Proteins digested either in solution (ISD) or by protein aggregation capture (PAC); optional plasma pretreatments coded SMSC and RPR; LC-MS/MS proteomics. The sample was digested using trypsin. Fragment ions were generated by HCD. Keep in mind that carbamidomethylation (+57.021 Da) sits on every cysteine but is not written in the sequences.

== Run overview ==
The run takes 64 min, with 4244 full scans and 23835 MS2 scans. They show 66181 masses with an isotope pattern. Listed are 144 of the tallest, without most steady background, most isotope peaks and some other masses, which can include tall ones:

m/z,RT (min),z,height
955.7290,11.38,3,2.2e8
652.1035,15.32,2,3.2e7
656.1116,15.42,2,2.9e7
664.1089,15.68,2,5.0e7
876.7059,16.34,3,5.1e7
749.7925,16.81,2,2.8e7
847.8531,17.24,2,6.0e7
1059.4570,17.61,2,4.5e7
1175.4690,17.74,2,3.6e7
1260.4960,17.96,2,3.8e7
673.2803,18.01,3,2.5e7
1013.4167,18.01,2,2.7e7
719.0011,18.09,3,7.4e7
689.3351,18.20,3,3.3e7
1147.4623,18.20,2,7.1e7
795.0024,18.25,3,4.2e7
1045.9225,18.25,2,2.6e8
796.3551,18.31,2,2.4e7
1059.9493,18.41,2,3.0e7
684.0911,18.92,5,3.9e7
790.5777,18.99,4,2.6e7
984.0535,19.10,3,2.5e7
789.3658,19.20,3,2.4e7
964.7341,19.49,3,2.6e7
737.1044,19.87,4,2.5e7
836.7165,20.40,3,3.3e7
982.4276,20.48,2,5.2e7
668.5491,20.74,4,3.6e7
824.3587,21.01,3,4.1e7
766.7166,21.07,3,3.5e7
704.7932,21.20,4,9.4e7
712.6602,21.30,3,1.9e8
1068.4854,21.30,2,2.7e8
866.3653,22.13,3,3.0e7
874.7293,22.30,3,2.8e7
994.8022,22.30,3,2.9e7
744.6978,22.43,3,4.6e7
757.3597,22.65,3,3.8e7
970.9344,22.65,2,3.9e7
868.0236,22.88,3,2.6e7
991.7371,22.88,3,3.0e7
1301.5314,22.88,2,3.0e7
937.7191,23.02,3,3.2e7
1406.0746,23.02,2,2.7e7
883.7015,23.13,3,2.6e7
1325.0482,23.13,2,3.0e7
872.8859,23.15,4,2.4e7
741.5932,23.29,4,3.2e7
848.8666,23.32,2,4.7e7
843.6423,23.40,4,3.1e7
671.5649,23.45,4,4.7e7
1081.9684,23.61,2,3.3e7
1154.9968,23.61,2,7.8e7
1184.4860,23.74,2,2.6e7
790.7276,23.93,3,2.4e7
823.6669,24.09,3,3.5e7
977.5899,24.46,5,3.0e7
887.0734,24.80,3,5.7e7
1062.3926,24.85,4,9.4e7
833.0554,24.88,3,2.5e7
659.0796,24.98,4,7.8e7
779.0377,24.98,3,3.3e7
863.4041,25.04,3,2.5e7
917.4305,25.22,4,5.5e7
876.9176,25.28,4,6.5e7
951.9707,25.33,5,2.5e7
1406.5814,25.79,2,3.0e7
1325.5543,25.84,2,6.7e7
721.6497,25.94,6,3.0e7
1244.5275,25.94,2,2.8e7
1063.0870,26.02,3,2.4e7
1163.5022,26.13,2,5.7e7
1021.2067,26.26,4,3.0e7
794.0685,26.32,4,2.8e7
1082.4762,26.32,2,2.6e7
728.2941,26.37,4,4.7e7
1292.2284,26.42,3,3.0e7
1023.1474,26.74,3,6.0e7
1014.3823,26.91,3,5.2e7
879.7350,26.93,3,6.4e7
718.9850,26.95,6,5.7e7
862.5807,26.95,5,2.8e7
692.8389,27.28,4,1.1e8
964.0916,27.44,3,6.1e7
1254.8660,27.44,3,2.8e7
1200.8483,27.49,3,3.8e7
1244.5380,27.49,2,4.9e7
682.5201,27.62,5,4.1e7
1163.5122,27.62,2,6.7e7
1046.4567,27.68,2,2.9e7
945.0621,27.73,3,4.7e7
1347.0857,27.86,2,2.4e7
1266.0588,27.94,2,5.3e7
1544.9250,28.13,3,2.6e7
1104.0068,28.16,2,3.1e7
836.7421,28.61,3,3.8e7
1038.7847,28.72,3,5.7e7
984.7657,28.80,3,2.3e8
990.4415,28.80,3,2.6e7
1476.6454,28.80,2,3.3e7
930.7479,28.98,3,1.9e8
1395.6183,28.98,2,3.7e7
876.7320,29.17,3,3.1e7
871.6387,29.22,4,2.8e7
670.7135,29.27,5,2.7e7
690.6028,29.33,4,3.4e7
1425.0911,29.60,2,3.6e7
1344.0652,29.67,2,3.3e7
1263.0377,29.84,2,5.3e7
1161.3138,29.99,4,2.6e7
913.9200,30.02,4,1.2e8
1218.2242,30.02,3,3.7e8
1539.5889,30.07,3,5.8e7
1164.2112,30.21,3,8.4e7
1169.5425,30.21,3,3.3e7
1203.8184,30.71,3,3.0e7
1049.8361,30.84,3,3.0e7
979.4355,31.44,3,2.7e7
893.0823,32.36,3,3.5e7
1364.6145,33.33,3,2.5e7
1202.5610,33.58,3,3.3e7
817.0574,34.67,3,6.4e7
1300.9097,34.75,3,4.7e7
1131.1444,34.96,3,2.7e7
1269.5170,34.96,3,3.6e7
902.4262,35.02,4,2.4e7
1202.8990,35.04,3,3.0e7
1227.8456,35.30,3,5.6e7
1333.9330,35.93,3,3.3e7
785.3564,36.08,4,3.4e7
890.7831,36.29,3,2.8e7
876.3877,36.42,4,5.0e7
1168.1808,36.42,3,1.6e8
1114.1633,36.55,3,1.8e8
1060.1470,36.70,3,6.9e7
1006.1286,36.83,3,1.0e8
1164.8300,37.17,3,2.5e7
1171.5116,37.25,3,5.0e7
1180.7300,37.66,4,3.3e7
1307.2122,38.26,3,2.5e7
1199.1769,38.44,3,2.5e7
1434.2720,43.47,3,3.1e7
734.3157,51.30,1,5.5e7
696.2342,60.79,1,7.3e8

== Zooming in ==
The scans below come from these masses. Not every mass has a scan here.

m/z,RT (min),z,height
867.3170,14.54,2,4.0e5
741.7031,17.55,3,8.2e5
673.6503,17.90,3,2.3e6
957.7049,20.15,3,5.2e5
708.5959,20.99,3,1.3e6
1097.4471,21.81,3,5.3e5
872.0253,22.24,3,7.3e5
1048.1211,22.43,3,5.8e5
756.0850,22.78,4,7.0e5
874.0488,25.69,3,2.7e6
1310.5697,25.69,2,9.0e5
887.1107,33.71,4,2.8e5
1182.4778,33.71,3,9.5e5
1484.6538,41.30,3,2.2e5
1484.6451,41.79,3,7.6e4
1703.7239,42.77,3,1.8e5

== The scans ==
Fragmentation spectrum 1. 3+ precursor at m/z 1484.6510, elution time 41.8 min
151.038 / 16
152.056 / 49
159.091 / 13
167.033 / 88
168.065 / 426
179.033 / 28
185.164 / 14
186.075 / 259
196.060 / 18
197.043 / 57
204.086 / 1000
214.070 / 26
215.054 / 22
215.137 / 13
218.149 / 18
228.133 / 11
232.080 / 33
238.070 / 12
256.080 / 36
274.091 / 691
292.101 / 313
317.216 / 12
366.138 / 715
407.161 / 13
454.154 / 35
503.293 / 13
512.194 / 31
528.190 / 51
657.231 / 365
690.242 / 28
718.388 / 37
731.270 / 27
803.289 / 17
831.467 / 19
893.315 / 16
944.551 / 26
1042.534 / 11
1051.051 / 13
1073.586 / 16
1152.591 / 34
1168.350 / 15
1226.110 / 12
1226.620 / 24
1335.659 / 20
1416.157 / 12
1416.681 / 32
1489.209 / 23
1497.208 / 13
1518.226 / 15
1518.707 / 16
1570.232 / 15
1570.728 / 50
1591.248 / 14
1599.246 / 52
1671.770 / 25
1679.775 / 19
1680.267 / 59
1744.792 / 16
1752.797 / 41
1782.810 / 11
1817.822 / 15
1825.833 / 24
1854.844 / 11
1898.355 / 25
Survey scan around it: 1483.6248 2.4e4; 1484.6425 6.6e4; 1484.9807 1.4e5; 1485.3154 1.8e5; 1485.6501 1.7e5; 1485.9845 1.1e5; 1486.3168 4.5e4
ID: VLSN[Glycan:HexNAc4Hex5Fuc1NeuAc2]NSDANLELINTWVAK, 90%
Interpreted peaks: imm. W = 159.091, oxonium HexNAc-2H2O = 168.065, a2 = 185.164, oxonium HexNAc-H2O = 186.075, oxonium HexNAc = 204.086, y2 = 218.149, int(NL) = 228.133, oxonium NeuAc-H2O = 274.091, oxonium NeuAc = 292.101, y3 = 317.216, oxonium HexHexNAc = 366.138, y4 = 503.293, oxonium HexHexNAcFuc = 512.194, oxonium Hex2HexNAc = 528.190, oxonium HexHexNAcNeuAc = 657.231, y6 = 718.388, y7 = 831.467, y8 = 944.551, Y0^2+ = 1051.051, y9 = 1073.586, Y1^2+ = 1152.591, Y5^2+ = 1497.208

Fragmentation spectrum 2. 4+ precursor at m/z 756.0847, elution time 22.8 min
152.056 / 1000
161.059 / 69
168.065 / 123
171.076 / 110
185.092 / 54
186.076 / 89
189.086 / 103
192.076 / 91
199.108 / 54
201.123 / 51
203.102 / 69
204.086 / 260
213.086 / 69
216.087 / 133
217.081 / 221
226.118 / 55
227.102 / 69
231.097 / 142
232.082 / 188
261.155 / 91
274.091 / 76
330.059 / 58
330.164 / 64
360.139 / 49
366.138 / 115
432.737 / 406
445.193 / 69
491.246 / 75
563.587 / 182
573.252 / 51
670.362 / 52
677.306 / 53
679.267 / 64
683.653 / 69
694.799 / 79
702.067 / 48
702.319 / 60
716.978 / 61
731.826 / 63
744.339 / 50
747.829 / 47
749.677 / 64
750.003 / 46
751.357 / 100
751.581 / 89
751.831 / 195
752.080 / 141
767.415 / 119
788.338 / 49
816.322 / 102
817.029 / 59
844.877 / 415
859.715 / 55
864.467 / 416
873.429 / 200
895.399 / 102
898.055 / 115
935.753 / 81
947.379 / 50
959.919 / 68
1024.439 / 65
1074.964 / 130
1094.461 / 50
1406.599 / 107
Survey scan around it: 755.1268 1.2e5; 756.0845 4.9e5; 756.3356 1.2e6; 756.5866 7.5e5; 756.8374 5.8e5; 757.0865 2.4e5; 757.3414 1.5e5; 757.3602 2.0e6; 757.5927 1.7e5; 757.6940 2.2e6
ID: TDLDQSNVTEETPEGEEHHPVADTENK, 99%
Interpreted peaks: a2 = 189.086, b2 = 217.081, y2 = 261.155, b3 = 330.164, int(TEE) = 360.139, b4 = 445.193, y4 = 491.246, y15^3+ = 563.587, b5 = 573.252, y6 = 677.306, int(PEGEEH) = 679.267, y12-NH3^2+ = 694.799, y25^4+ = 702.067, y25^4+ M+1 = 702.319, b19^3+ = 716.978, y13^2+ = 731.826, y20^3+ = 750.003, precursor-H2O^4+ = 751.581, precursor-NH3^4+ = 751.831, precursor-NH3^4+ M+1 = 752.080, y22^3+ = 817.029, y15^2+ = 844.877, y23^3+ = 859.715, y8 = 873.429, y16^2+ = 895.399, y24^3+ = 898.055, y25^3+ = 935.753, y17^2+ = 959.919, y18^2+ = 1024.439, b19^2+ = 1074.964

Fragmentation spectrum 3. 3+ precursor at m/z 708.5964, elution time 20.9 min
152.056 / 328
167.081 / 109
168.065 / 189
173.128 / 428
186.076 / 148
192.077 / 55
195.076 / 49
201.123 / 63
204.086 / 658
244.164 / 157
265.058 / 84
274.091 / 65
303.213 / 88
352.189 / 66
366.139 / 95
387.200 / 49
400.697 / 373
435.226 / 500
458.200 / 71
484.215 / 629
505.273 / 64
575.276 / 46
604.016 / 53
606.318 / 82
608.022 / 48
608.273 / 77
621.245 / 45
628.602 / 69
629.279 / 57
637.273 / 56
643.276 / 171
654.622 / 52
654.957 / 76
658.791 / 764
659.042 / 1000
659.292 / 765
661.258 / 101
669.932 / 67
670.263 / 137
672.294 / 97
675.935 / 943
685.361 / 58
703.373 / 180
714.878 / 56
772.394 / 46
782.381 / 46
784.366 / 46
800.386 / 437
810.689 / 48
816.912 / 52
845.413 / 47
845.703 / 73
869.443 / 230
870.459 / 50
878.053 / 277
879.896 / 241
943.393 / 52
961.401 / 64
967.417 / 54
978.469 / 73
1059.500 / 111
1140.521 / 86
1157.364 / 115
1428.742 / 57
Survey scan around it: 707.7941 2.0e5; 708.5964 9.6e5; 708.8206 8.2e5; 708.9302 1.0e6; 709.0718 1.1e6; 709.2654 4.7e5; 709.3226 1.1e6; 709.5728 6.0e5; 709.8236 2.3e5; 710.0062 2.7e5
ID: TS[Phospho]SKES[Phospho]S[Phospho]PIPS[Phospho]PTSDRK, 20% / T[Phospho]SSKES[Phospho]S[Phospho]PIPS[Phospho]PTSDRK, 20% / TSS[Phospho]KES[Phospho]S[Phospho]PIPS[Phospho]PTSDRK, 15% / TS[Phospho]S[Phospho]KESS[Phospho]PIPS[Phospho]PTSDRK, 10%
Positional isomers that this scan does not fully resolve.
Interpreted peaks, taking the likeliest candidate: y2 = 303.213, y6^2+ = 352.189, y8-H3PO4^2+ = 435.226, y8^2+ = 484.215, y4 = 505.273, y5 = 606.318, precursor-H3PO4^3+ = 675.935, y6-H2O = 685.361, y6 = 703.373, y7-H3PO4 = 772.394, y8-H3PO4 = 869.443, y8 = 967.417, b9 = 1157.364

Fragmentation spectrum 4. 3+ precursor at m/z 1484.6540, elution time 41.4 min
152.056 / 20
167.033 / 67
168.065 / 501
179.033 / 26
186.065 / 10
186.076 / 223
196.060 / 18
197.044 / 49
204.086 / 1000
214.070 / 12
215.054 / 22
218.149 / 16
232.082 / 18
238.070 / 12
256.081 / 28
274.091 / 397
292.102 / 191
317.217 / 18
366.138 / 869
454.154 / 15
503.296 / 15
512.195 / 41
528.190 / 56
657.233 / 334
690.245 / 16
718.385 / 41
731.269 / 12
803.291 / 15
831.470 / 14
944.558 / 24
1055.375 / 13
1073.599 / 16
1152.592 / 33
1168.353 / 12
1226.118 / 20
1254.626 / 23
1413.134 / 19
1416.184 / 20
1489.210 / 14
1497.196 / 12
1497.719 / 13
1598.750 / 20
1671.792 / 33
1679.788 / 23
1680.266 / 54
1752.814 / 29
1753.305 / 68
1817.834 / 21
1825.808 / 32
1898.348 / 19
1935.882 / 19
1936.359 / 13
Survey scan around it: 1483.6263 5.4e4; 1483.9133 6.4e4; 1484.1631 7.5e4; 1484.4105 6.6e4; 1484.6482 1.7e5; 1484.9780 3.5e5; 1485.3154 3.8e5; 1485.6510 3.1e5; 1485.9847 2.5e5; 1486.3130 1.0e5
ID: VLSN[Glycan:HexNAc4Hex5Fuc1NeuAc2]NSDANLELINTWVAK, 90%
Interpreted peaks: oxonium HexNAc-2H2O = 168.065, oxonium HexNAc-H2O = 186.076, oxonium HexNAc = 204.086, y2 = 218.149, oxonium NeuAc-H2O = 274.091, oxonium NeuAc = 292.102, y3 = 317.217, oxonium HexHexNAc = 366.138, y4 = 503.296, oxonium HexHexNAcFuc = 512.195, oxonium Hex2HexNAc = 528.190, oxonium HexHexNAcNeuAc = 657.233, y6 = 718.385, y7 = 831.470, y8 = 944.558, y9 = 1073.599, Y1^2+ = 1152.592, Y4^2+ = 1416.184, Y5^2+ = 1497.196

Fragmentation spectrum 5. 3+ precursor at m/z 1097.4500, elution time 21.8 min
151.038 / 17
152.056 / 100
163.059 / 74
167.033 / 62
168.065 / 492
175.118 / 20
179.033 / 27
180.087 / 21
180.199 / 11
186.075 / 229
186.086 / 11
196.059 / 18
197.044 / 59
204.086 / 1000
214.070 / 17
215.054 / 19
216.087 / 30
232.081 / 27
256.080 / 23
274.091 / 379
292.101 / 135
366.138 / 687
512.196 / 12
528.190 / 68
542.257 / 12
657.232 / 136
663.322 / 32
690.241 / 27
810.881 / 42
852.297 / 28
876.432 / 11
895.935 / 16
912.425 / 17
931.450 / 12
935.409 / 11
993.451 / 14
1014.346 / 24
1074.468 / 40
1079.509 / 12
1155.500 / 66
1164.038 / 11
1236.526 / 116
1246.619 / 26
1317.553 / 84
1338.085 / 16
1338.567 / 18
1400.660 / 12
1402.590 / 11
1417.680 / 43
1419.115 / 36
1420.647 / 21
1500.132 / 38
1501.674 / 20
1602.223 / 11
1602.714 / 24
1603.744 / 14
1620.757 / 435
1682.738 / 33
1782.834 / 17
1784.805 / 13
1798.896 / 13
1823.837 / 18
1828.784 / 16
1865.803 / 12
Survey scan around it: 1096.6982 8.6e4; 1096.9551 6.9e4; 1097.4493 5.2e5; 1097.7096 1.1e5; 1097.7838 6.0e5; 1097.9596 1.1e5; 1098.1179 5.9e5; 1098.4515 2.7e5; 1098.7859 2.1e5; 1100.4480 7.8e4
ID: AENQVNVTCQVR with an N-glycan of about 1873 Da, composition not settled, 90%
Interpreted peaks: oxonium HexNAc-2H2O = 168.065, y1 = 175.118, oxonium HexNAc-H2O = 186.075, oxonium HexNAc = 204.086, oxonium NeuAc-H2O = 274.091, oxonium NeuAc = 292.101, oxonium HexHexNAc = 366.138, oxonium Hex2HexNAc = 528.190, b5 = 542.257, oxonium HexHexNAcNeuAc = 657.232, y5 = 663.322, Y1^2+ = 810.881, y7 = 876.432, Y2^2+ = 912.425, Y3^2+ = 993.451, Y4^2+ = 1074.468, Y5^2+ = 1155.500, Y0 = 1417.680, Y1 = 1620.757, Y2 = 1823.837

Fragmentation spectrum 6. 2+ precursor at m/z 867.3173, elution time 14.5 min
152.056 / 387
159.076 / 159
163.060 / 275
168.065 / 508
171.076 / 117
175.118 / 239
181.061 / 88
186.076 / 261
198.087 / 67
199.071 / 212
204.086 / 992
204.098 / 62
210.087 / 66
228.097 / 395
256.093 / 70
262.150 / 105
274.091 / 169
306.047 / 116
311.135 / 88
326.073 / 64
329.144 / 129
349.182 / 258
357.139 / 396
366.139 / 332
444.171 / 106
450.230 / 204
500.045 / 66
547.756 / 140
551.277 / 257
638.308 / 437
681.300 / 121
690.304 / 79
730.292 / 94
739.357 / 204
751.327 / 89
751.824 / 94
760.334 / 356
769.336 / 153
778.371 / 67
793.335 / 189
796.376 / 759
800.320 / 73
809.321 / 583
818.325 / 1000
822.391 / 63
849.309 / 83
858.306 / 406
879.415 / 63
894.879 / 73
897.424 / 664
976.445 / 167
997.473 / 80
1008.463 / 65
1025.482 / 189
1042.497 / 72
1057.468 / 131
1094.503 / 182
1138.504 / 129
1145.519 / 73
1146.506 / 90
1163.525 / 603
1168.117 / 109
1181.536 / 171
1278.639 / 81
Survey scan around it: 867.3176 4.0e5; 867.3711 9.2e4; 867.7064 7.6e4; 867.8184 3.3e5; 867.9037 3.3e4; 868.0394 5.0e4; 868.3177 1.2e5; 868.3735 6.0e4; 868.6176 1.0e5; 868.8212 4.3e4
ID: TGS[Phospho]ESS[Phospho]QTGTSTTSSR, 98%
Interpreted peaks: b2 = 159.076, y1 = 175.118, b3-H3PO4 = 228.097, y2 = 262.150, b3 = 326.073, y3 = 349.182, b4-H3PO4 = 357.139, b5-H3PO4 = 444.171, y4 = 450.230, y11-H3PO4^2+ = 547.756, y5 = 551.277, y6 = 638.308, y7 = 739.357, y8-H2O = 778.371, y8 = 796.376, precursor-H3PO4^2+ = 818.325, precursor-H2O^2+ = 858.306, y9-H2O = 879.415, y9 = 897.424, y10-NH3 = 1008.463, y10 = 1025.482, y11-H3PO4 = 1094.503, y12-H3PO4 = 1181.536

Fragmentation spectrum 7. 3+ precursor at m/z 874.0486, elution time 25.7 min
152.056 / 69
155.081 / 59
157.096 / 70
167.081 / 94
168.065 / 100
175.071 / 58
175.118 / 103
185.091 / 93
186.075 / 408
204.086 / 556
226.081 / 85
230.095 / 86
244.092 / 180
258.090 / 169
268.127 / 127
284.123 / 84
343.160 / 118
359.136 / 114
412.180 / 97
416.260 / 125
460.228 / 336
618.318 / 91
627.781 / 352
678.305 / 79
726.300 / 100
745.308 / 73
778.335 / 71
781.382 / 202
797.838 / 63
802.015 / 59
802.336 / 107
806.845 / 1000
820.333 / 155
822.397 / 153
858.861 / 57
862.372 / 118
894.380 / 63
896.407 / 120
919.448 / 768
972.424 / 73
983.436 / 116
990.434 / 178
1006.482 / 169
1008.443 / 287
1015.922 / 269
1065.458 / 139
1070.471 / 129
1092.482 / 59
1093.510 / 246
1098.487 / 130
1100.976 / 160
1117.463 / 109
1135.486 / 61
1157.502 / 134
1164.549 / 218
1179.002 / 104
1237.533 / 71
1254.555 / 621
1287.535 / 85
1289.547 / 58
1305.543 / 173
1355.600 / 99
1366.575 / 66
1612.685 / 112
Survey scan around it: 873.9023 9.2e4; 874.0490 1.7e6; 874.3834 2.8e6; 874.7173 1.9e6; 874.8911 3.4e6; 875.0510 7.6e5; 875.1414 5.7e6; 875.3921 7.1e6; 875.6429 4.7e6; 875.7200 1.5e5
ID: SSSVTTSETQPCTPSSSDYSDLQR, 99%
Interpreted peaks: int(PS-CO) = 157.096, int(PS-H2O) = 167.081, b2 = 175.071, y1 = 175.118, int(PS) = 185.091, int(PC-CO) = 230.095, b3-H2O = 244.092, int(PC) = 258.090, b4-H2O = 343.160, int(PCT) = 359.136, y3 = 416.260, y5 = 618.318, y11^2+ = 627.781, y12^2+ = 678.305, y6 = 781.382, y14-H2O^2+ = 797.838, y14^2+ = 806.845, b9-H2O = 862.372, y7 = 896.407, y8 = 983.436, b10-H2O = 990.434, b10 = 1008.443, y9 = 1070.471, y10 = 1157.502, y11-NH3 = 1237.533, y11 = 1254.555, y12 = 1355.600, b13 = 1366.575, y14 = 1612.685

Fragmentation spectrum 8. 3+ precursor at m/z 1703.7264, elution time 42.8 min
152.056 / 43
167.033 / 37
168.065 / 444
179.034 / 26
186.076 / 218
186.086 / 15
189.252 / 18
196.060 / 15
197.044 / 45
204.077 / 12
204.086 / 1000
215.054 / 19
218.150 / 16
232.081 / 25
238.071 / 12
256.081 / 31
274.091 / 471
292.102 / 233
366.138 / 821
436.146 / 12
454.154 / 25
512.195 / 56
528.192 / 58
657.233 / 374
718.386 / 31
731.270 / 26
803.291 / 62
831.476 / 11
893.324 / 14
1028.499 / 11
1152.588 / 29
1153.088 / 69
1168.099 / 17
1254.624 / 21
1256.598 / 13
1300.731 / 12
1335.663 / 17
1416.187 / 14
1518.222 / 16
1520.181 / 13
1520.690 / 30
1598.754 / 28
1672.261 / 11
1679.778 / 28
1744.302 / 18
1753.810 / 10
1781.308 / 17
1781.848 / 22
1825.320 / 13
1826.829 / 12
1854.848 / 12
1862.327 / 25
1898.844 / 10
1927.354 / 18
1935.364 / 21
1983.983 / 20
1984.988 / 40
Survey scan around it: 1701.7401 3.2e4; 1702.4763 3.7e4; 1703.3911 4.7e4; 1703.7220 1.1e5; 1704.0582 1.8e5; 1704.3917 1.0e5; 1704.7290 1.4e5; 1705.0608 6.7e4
ID: VLSN[Glycan:HexNAc5Hex6Fuc1NeuAc3]NSDANLELINTWVAK via the M+1 peak, 90%
Interpreted peaks: oxonium HexNAc-2H2O = 168.065, oxonium HexNAc-H2O = 186.076, int(AN) = 186.086, oxonium HexNAc = 204.086, y2 = 218.150, oxonium NeuAc-H2O = 274.091, oxonium NeuAc = 292.102, oxonium HexHexNAc = 366.138, oxonium HexHexNAcFuc = 512.195, oxonium Hex2HexNAc = 528.192, oxonium HexHexNAcNeuAc = 657.233, y6 = 718.386, y7 = 831.476, b10 = 1028.499, Y1^2+ = 1152.588, Y1^2+ M+1 = 1153.088, y11 = 1300.731, Y4^2+ = 1416.187, y18-NH3 = 1984.988

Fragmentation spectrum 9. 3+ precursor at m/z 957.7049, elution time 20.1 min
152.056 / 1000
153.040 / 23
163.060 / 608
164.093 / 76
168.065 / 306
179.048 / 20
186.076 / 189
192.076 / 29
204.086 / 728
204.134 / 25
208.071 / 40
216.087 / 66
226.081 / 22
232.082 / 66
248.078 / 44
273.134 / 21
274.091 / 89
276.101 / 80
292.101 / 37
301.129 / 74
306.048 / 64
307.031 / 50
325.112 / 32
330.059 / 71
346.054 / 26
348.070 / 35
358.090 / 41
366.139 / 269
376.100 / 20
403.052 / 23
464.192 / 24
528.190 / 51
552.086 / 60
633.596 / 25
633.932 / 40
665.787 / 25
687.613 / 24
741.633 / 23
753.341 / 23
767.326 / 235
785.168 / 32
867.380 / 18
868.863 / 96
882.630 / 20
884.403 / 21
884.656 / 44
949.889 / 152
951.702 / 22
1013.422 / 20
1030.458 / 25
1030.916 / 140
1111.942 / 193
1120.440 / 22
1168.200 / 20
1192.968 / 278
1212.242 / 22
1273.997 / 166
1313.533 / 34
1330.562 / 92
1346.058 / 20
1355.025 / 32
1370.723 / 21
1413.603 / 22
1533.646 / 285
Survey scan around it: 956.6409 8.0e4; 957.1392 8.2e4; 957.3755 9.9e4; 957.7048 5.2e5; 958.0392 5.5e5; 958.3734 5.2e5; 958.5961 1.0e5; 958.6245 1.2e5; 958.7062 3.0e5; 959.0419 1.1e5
ID: YHYNGTFEDGK carrying about 1541 Da of N-glycan of unsettled composition, 90%
Interpreted peaks: oxonium HexNAc-2H2O = 168.065, oxonium HexNAc-H2O = 186.076, oxonium HexNAc = 204.086, y2 = 204.134, a2 = 273.134, b2 = 301.129, oxonium HexHexNAc = 366.139, b3 = 464.192, oxonium Hex2HexNAc = 528.190, Y3^3+ = 633.596, Y3^3+ M+1 = 633.932, Y0^2+ = 665.787, Y4^3+ = 687.613, Y5^3+ = 741.633, y7 = 753.341, Y1^2+ = 767.326, y8 = 867.380, Y2^2+ = 868.863, Y3^2+ = 949.889, y9-NH3 = 1013.422, Y4^2+ = 1030.916, Y5^2+ = 1111.942, Y0 = 1330.562, Y1 = 1533.646

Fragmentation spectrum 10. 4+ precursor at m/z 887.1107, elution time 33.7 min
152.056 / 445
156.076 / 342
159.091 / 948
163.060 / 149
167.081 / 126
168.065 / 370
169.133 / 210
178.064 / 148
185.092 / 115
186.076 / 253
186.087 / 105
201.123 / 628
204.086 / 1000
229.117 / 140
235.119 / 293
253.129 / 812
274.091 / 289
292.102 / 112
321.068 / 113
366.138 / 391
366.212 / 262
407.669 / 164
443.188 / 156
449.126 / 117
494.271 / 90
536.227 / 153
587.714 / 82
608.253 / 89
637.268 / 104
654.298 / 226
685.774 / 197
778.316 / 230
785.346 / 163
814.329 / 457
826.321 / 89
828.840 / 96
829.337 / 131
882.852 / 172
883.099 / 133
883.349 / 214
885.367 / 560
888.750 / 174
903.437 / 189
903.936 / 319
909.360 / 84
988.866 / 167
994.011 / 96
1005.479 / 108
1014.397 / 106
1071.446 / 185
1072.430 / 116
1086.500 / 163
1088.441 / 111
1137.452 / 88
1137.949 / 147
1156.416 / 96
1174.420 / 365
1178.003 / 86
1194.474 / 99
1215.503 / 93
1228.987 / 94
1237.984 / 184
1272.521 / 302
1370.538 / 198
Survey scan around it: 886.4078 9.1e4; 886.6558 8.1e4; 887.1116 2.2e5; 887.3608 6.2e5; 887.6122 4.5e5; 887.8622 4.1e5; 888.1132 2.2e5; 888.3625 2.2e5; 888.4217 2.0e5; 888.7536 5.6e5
ID: DIGCDQHTSCPVGQTCCPSLGGSWACCQLPH, 99%
Interpreted peaks: y1 = 156.076, imm. W = 159.091, int(PS-H2O) = 167.081, int(PS) = 185.092, int(GQ) = 186.087, a2 = 201.123, b2 = 229.117, y2-H2O = 235.119, y2 = 253.129, int(CC) = 321.068, y3 = 366.212, y6^2+ = 407.669, y7^2+ = 443.188, int(CCQ) = 449.126, y4 = 494.271, y8^2+ = 536.227, b10^2+ = 587.714, y10^2+ = 608.253, y5-NH3 = 637.268, y5 = 654.298, b12^2+ = 685.774, b14^2+ = 778.316, y14^2+ = 785.346, y6 = 814.329, b15^2+ = 828.840, b15^2+ M+1 = 829.337, precursor-NH3^4+ = 882.852, precursor-NH3^4+ M+1 = 883.099, precursor-NH3^4+ M+2 = 883.349, y7 = 885.367, b17^2+ = 988.866, b9 = 1014.397, y8 = 1071.446, y19^2+ = 1088.441, b20^2+ = 1137.452, b20^2+ M+1 = 1137.949, b10-H2O = 1156.416, b10 = 1174.420, b22^2+ = 1194.474, y10 = 1215.503, b23-H2O^2+ = 1228.987, b23^2+ = 1237.984, y11 = 1272.521, b12 = 1370.538

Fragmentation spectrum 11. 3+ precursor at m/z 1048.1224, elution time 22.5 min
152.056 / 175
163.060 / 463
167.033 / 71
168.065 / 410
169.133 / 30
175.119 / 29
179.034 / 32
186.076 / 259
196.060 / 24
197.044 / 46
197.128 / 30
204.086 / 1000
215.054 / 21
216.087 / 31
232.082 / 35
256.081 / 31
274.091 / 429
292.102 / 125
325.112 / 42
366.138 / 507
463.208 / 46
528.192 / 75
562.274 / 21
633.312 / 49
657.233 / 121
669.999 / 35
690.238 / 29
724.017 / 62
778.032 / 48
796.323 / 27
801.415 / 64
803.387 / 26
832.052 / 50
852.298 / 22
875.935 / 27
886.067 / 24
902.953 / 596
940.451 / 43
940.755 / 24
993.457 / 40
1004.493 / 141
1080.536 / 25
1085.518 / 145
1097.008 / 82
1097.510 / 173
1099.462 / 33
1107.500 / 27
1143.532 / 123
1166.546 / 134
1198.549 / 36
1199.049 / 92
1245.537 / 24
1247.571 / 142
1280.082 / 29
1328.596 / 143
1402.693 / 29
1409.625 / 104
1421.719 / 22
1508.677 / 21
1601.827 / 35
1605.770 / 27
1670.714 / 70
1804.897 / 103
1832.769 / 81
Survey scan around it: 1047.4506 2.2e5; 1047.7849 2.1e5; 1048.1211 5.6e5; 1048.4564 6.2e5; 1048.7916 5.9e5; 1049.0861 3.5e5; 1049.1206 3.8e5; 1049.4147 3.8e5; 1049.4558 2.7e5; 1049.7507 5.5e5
ID: KAPVVNCSIAVCQR carrying about 1541 Da of N-glycan of unsettled composition, 90%
Interpreted peaks: oxonium HexNAc-2H2O = 168.065, int(PV-CO) = 169.133, y1 = 175.119, oxonium HexNAc-H2O = 186.076, int(PV) = 197.128, oxonium HexNAc = 204.086, oxonium HexHexNAc = 366.138, y3 = 463.208, oxonium Hex2HexNAc = 528.192, y4 = 562.274, y5 = 633.312, Y2^3+ = 669.999, Y3^3+ = 724.017, Y4^3+ = 778.032, Y0^2+ = 801.415, Y5^3+ = 832.052, Y1^2+ = 902.953, y8 = 993.457, Y2^2+ = 1004.493, Y3^2+ = 1085.518, y9 = 1107.500, Y4^2+ = 1166.546, Y5^2+ = 1247.571, y12 = 1402.693, Y0 = 1601.827, Y1 = 1804.897

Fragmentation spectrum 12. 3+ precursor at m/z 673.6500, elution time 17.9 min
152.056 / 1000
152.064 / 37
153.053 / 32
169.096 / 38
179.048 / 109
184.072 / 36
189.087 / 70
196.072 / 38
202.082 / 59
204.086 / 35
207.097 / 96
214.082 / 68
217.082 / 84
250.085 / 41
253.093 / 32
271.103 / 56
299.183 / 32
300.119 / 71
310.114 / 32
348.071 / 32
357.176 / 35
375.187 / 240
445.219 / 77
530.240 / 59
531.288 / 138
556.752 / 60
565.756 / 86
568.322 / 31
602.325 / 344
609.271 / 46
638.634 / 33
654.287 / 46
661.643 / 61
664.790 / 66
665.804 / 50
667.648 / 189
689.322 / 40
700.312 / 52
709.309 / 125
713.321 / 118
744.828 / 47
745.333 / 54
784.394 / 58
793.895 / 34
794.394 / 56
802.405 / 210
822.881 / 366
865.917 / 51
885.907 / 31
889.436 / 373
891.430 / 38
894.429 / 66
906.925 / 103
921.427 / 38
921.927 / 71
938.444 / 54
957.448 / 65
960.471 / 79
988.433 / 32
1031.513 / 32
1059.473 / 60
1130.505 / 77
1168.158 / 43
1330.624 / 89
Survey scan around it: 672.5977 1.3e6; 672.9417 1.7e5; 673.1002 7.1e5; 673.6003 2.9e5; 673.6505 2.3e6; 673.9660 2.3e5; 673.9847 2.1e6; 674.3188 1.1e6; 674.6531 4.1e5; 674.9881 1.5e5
ID: GSSGGSGAKPSDAASEAARPATS, 99%
Interpreted peaks: int(PA) = 169.096, int(SGG-H2O) = 184.072, y2-H2O = 189.087, int(SGG) = 202.082, y2 = 207.097, b3-H2O = 214.082, int(SE) = 217.082, b4-H2O = 271.103, int(AAR) = 299.183, int(PSD) = 300.119, y4-H2O = 357.176, y4 = 375.187, y9^2+ = 445.219, b13^2+ = 530.240, y5 = 531.288, b14-H2O^2+ = 556.752, b14^2+ = 565.756, y6 = 602.325, b15^2+ = 609.271, b16-H2O^2+ = 664.790, precursor-H2O^3+ = 667.648, b9 = 689.322, b17-H2O^2+ = 700.312, b17^2+ = 709.309, b18^2+ = 744.828, b18^2+ M+1 = 745.333, y8-H2O = 784.394, y17^2+ = 793.895, y17^2+ M+1 = 794.394, y8 = 802.405, b19^2+ = 822.881, y19^2+ = 865.917, y20-NH3^2+ = 885.907, y9 = 889.436, y20^2+ = 894.429, b21^2+ = 906.925, b22^2+ = 957.448, y10 = 960.471, b12 = 988.433, y11 = 1031.513, b13 = 1059.473, b14 = 1130.505, y14 = 1330.624

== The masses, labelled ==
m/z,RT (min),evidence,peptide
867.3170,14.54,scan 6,TGS[Phospho]ESS[Phospho]QTGTSTTSSR
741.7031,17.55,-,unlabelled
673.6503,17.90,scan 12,GSSGGSGAKPSDAASEAARPATS
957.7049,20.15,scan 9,"YHYNGTFEDGK with an N-glycan of about 1541 Da, composition not settled"
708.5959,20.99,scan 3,TS[Phospho]SKES[Phospho]S[Phospho]PIPS[Phospho]PTSDRK (only a guess)
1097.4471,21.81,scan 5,"AENQVNVTCQVR with an N-glycan of about 1873 Da, composition not settled"
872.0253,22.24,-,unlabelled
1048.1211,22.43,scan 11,KAPVVNCSIAVCQR carrying about 1541 Da of N-glycan of unsettled composition
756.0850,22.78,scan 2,TDLDQSNVTEETPEGEEHHPVADTENK
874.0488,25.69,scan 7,SSSVTTSETQPCTPSSSDYSDLQR
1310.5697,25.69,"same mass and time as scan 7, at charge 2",SSSVTTSETQPCTPSSSDYSDLQR
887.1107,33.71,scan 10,DIGCDQHTSCPVGQTCCPSLGGSWACCQLPH
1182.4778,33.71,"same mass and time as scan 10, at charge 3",DIGCDQHTSCPVGQTCCPSLGGSWACCQLPH
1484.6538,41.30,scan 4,VLSN[Glycan:HexNAc4Hex5Fuc1NeuAc2]NSDANLELINTWVAK
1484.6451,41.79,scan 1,VLSN[Glycan:HexNAc4Hex5Fuc1NeuAc2]NSDANLELINTWVAK
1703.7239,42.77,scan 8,VLSN[Glycan:HexNAc5Hex6Fuc1NeuAc3]NSDANLELINTWVAK via the M+1 peak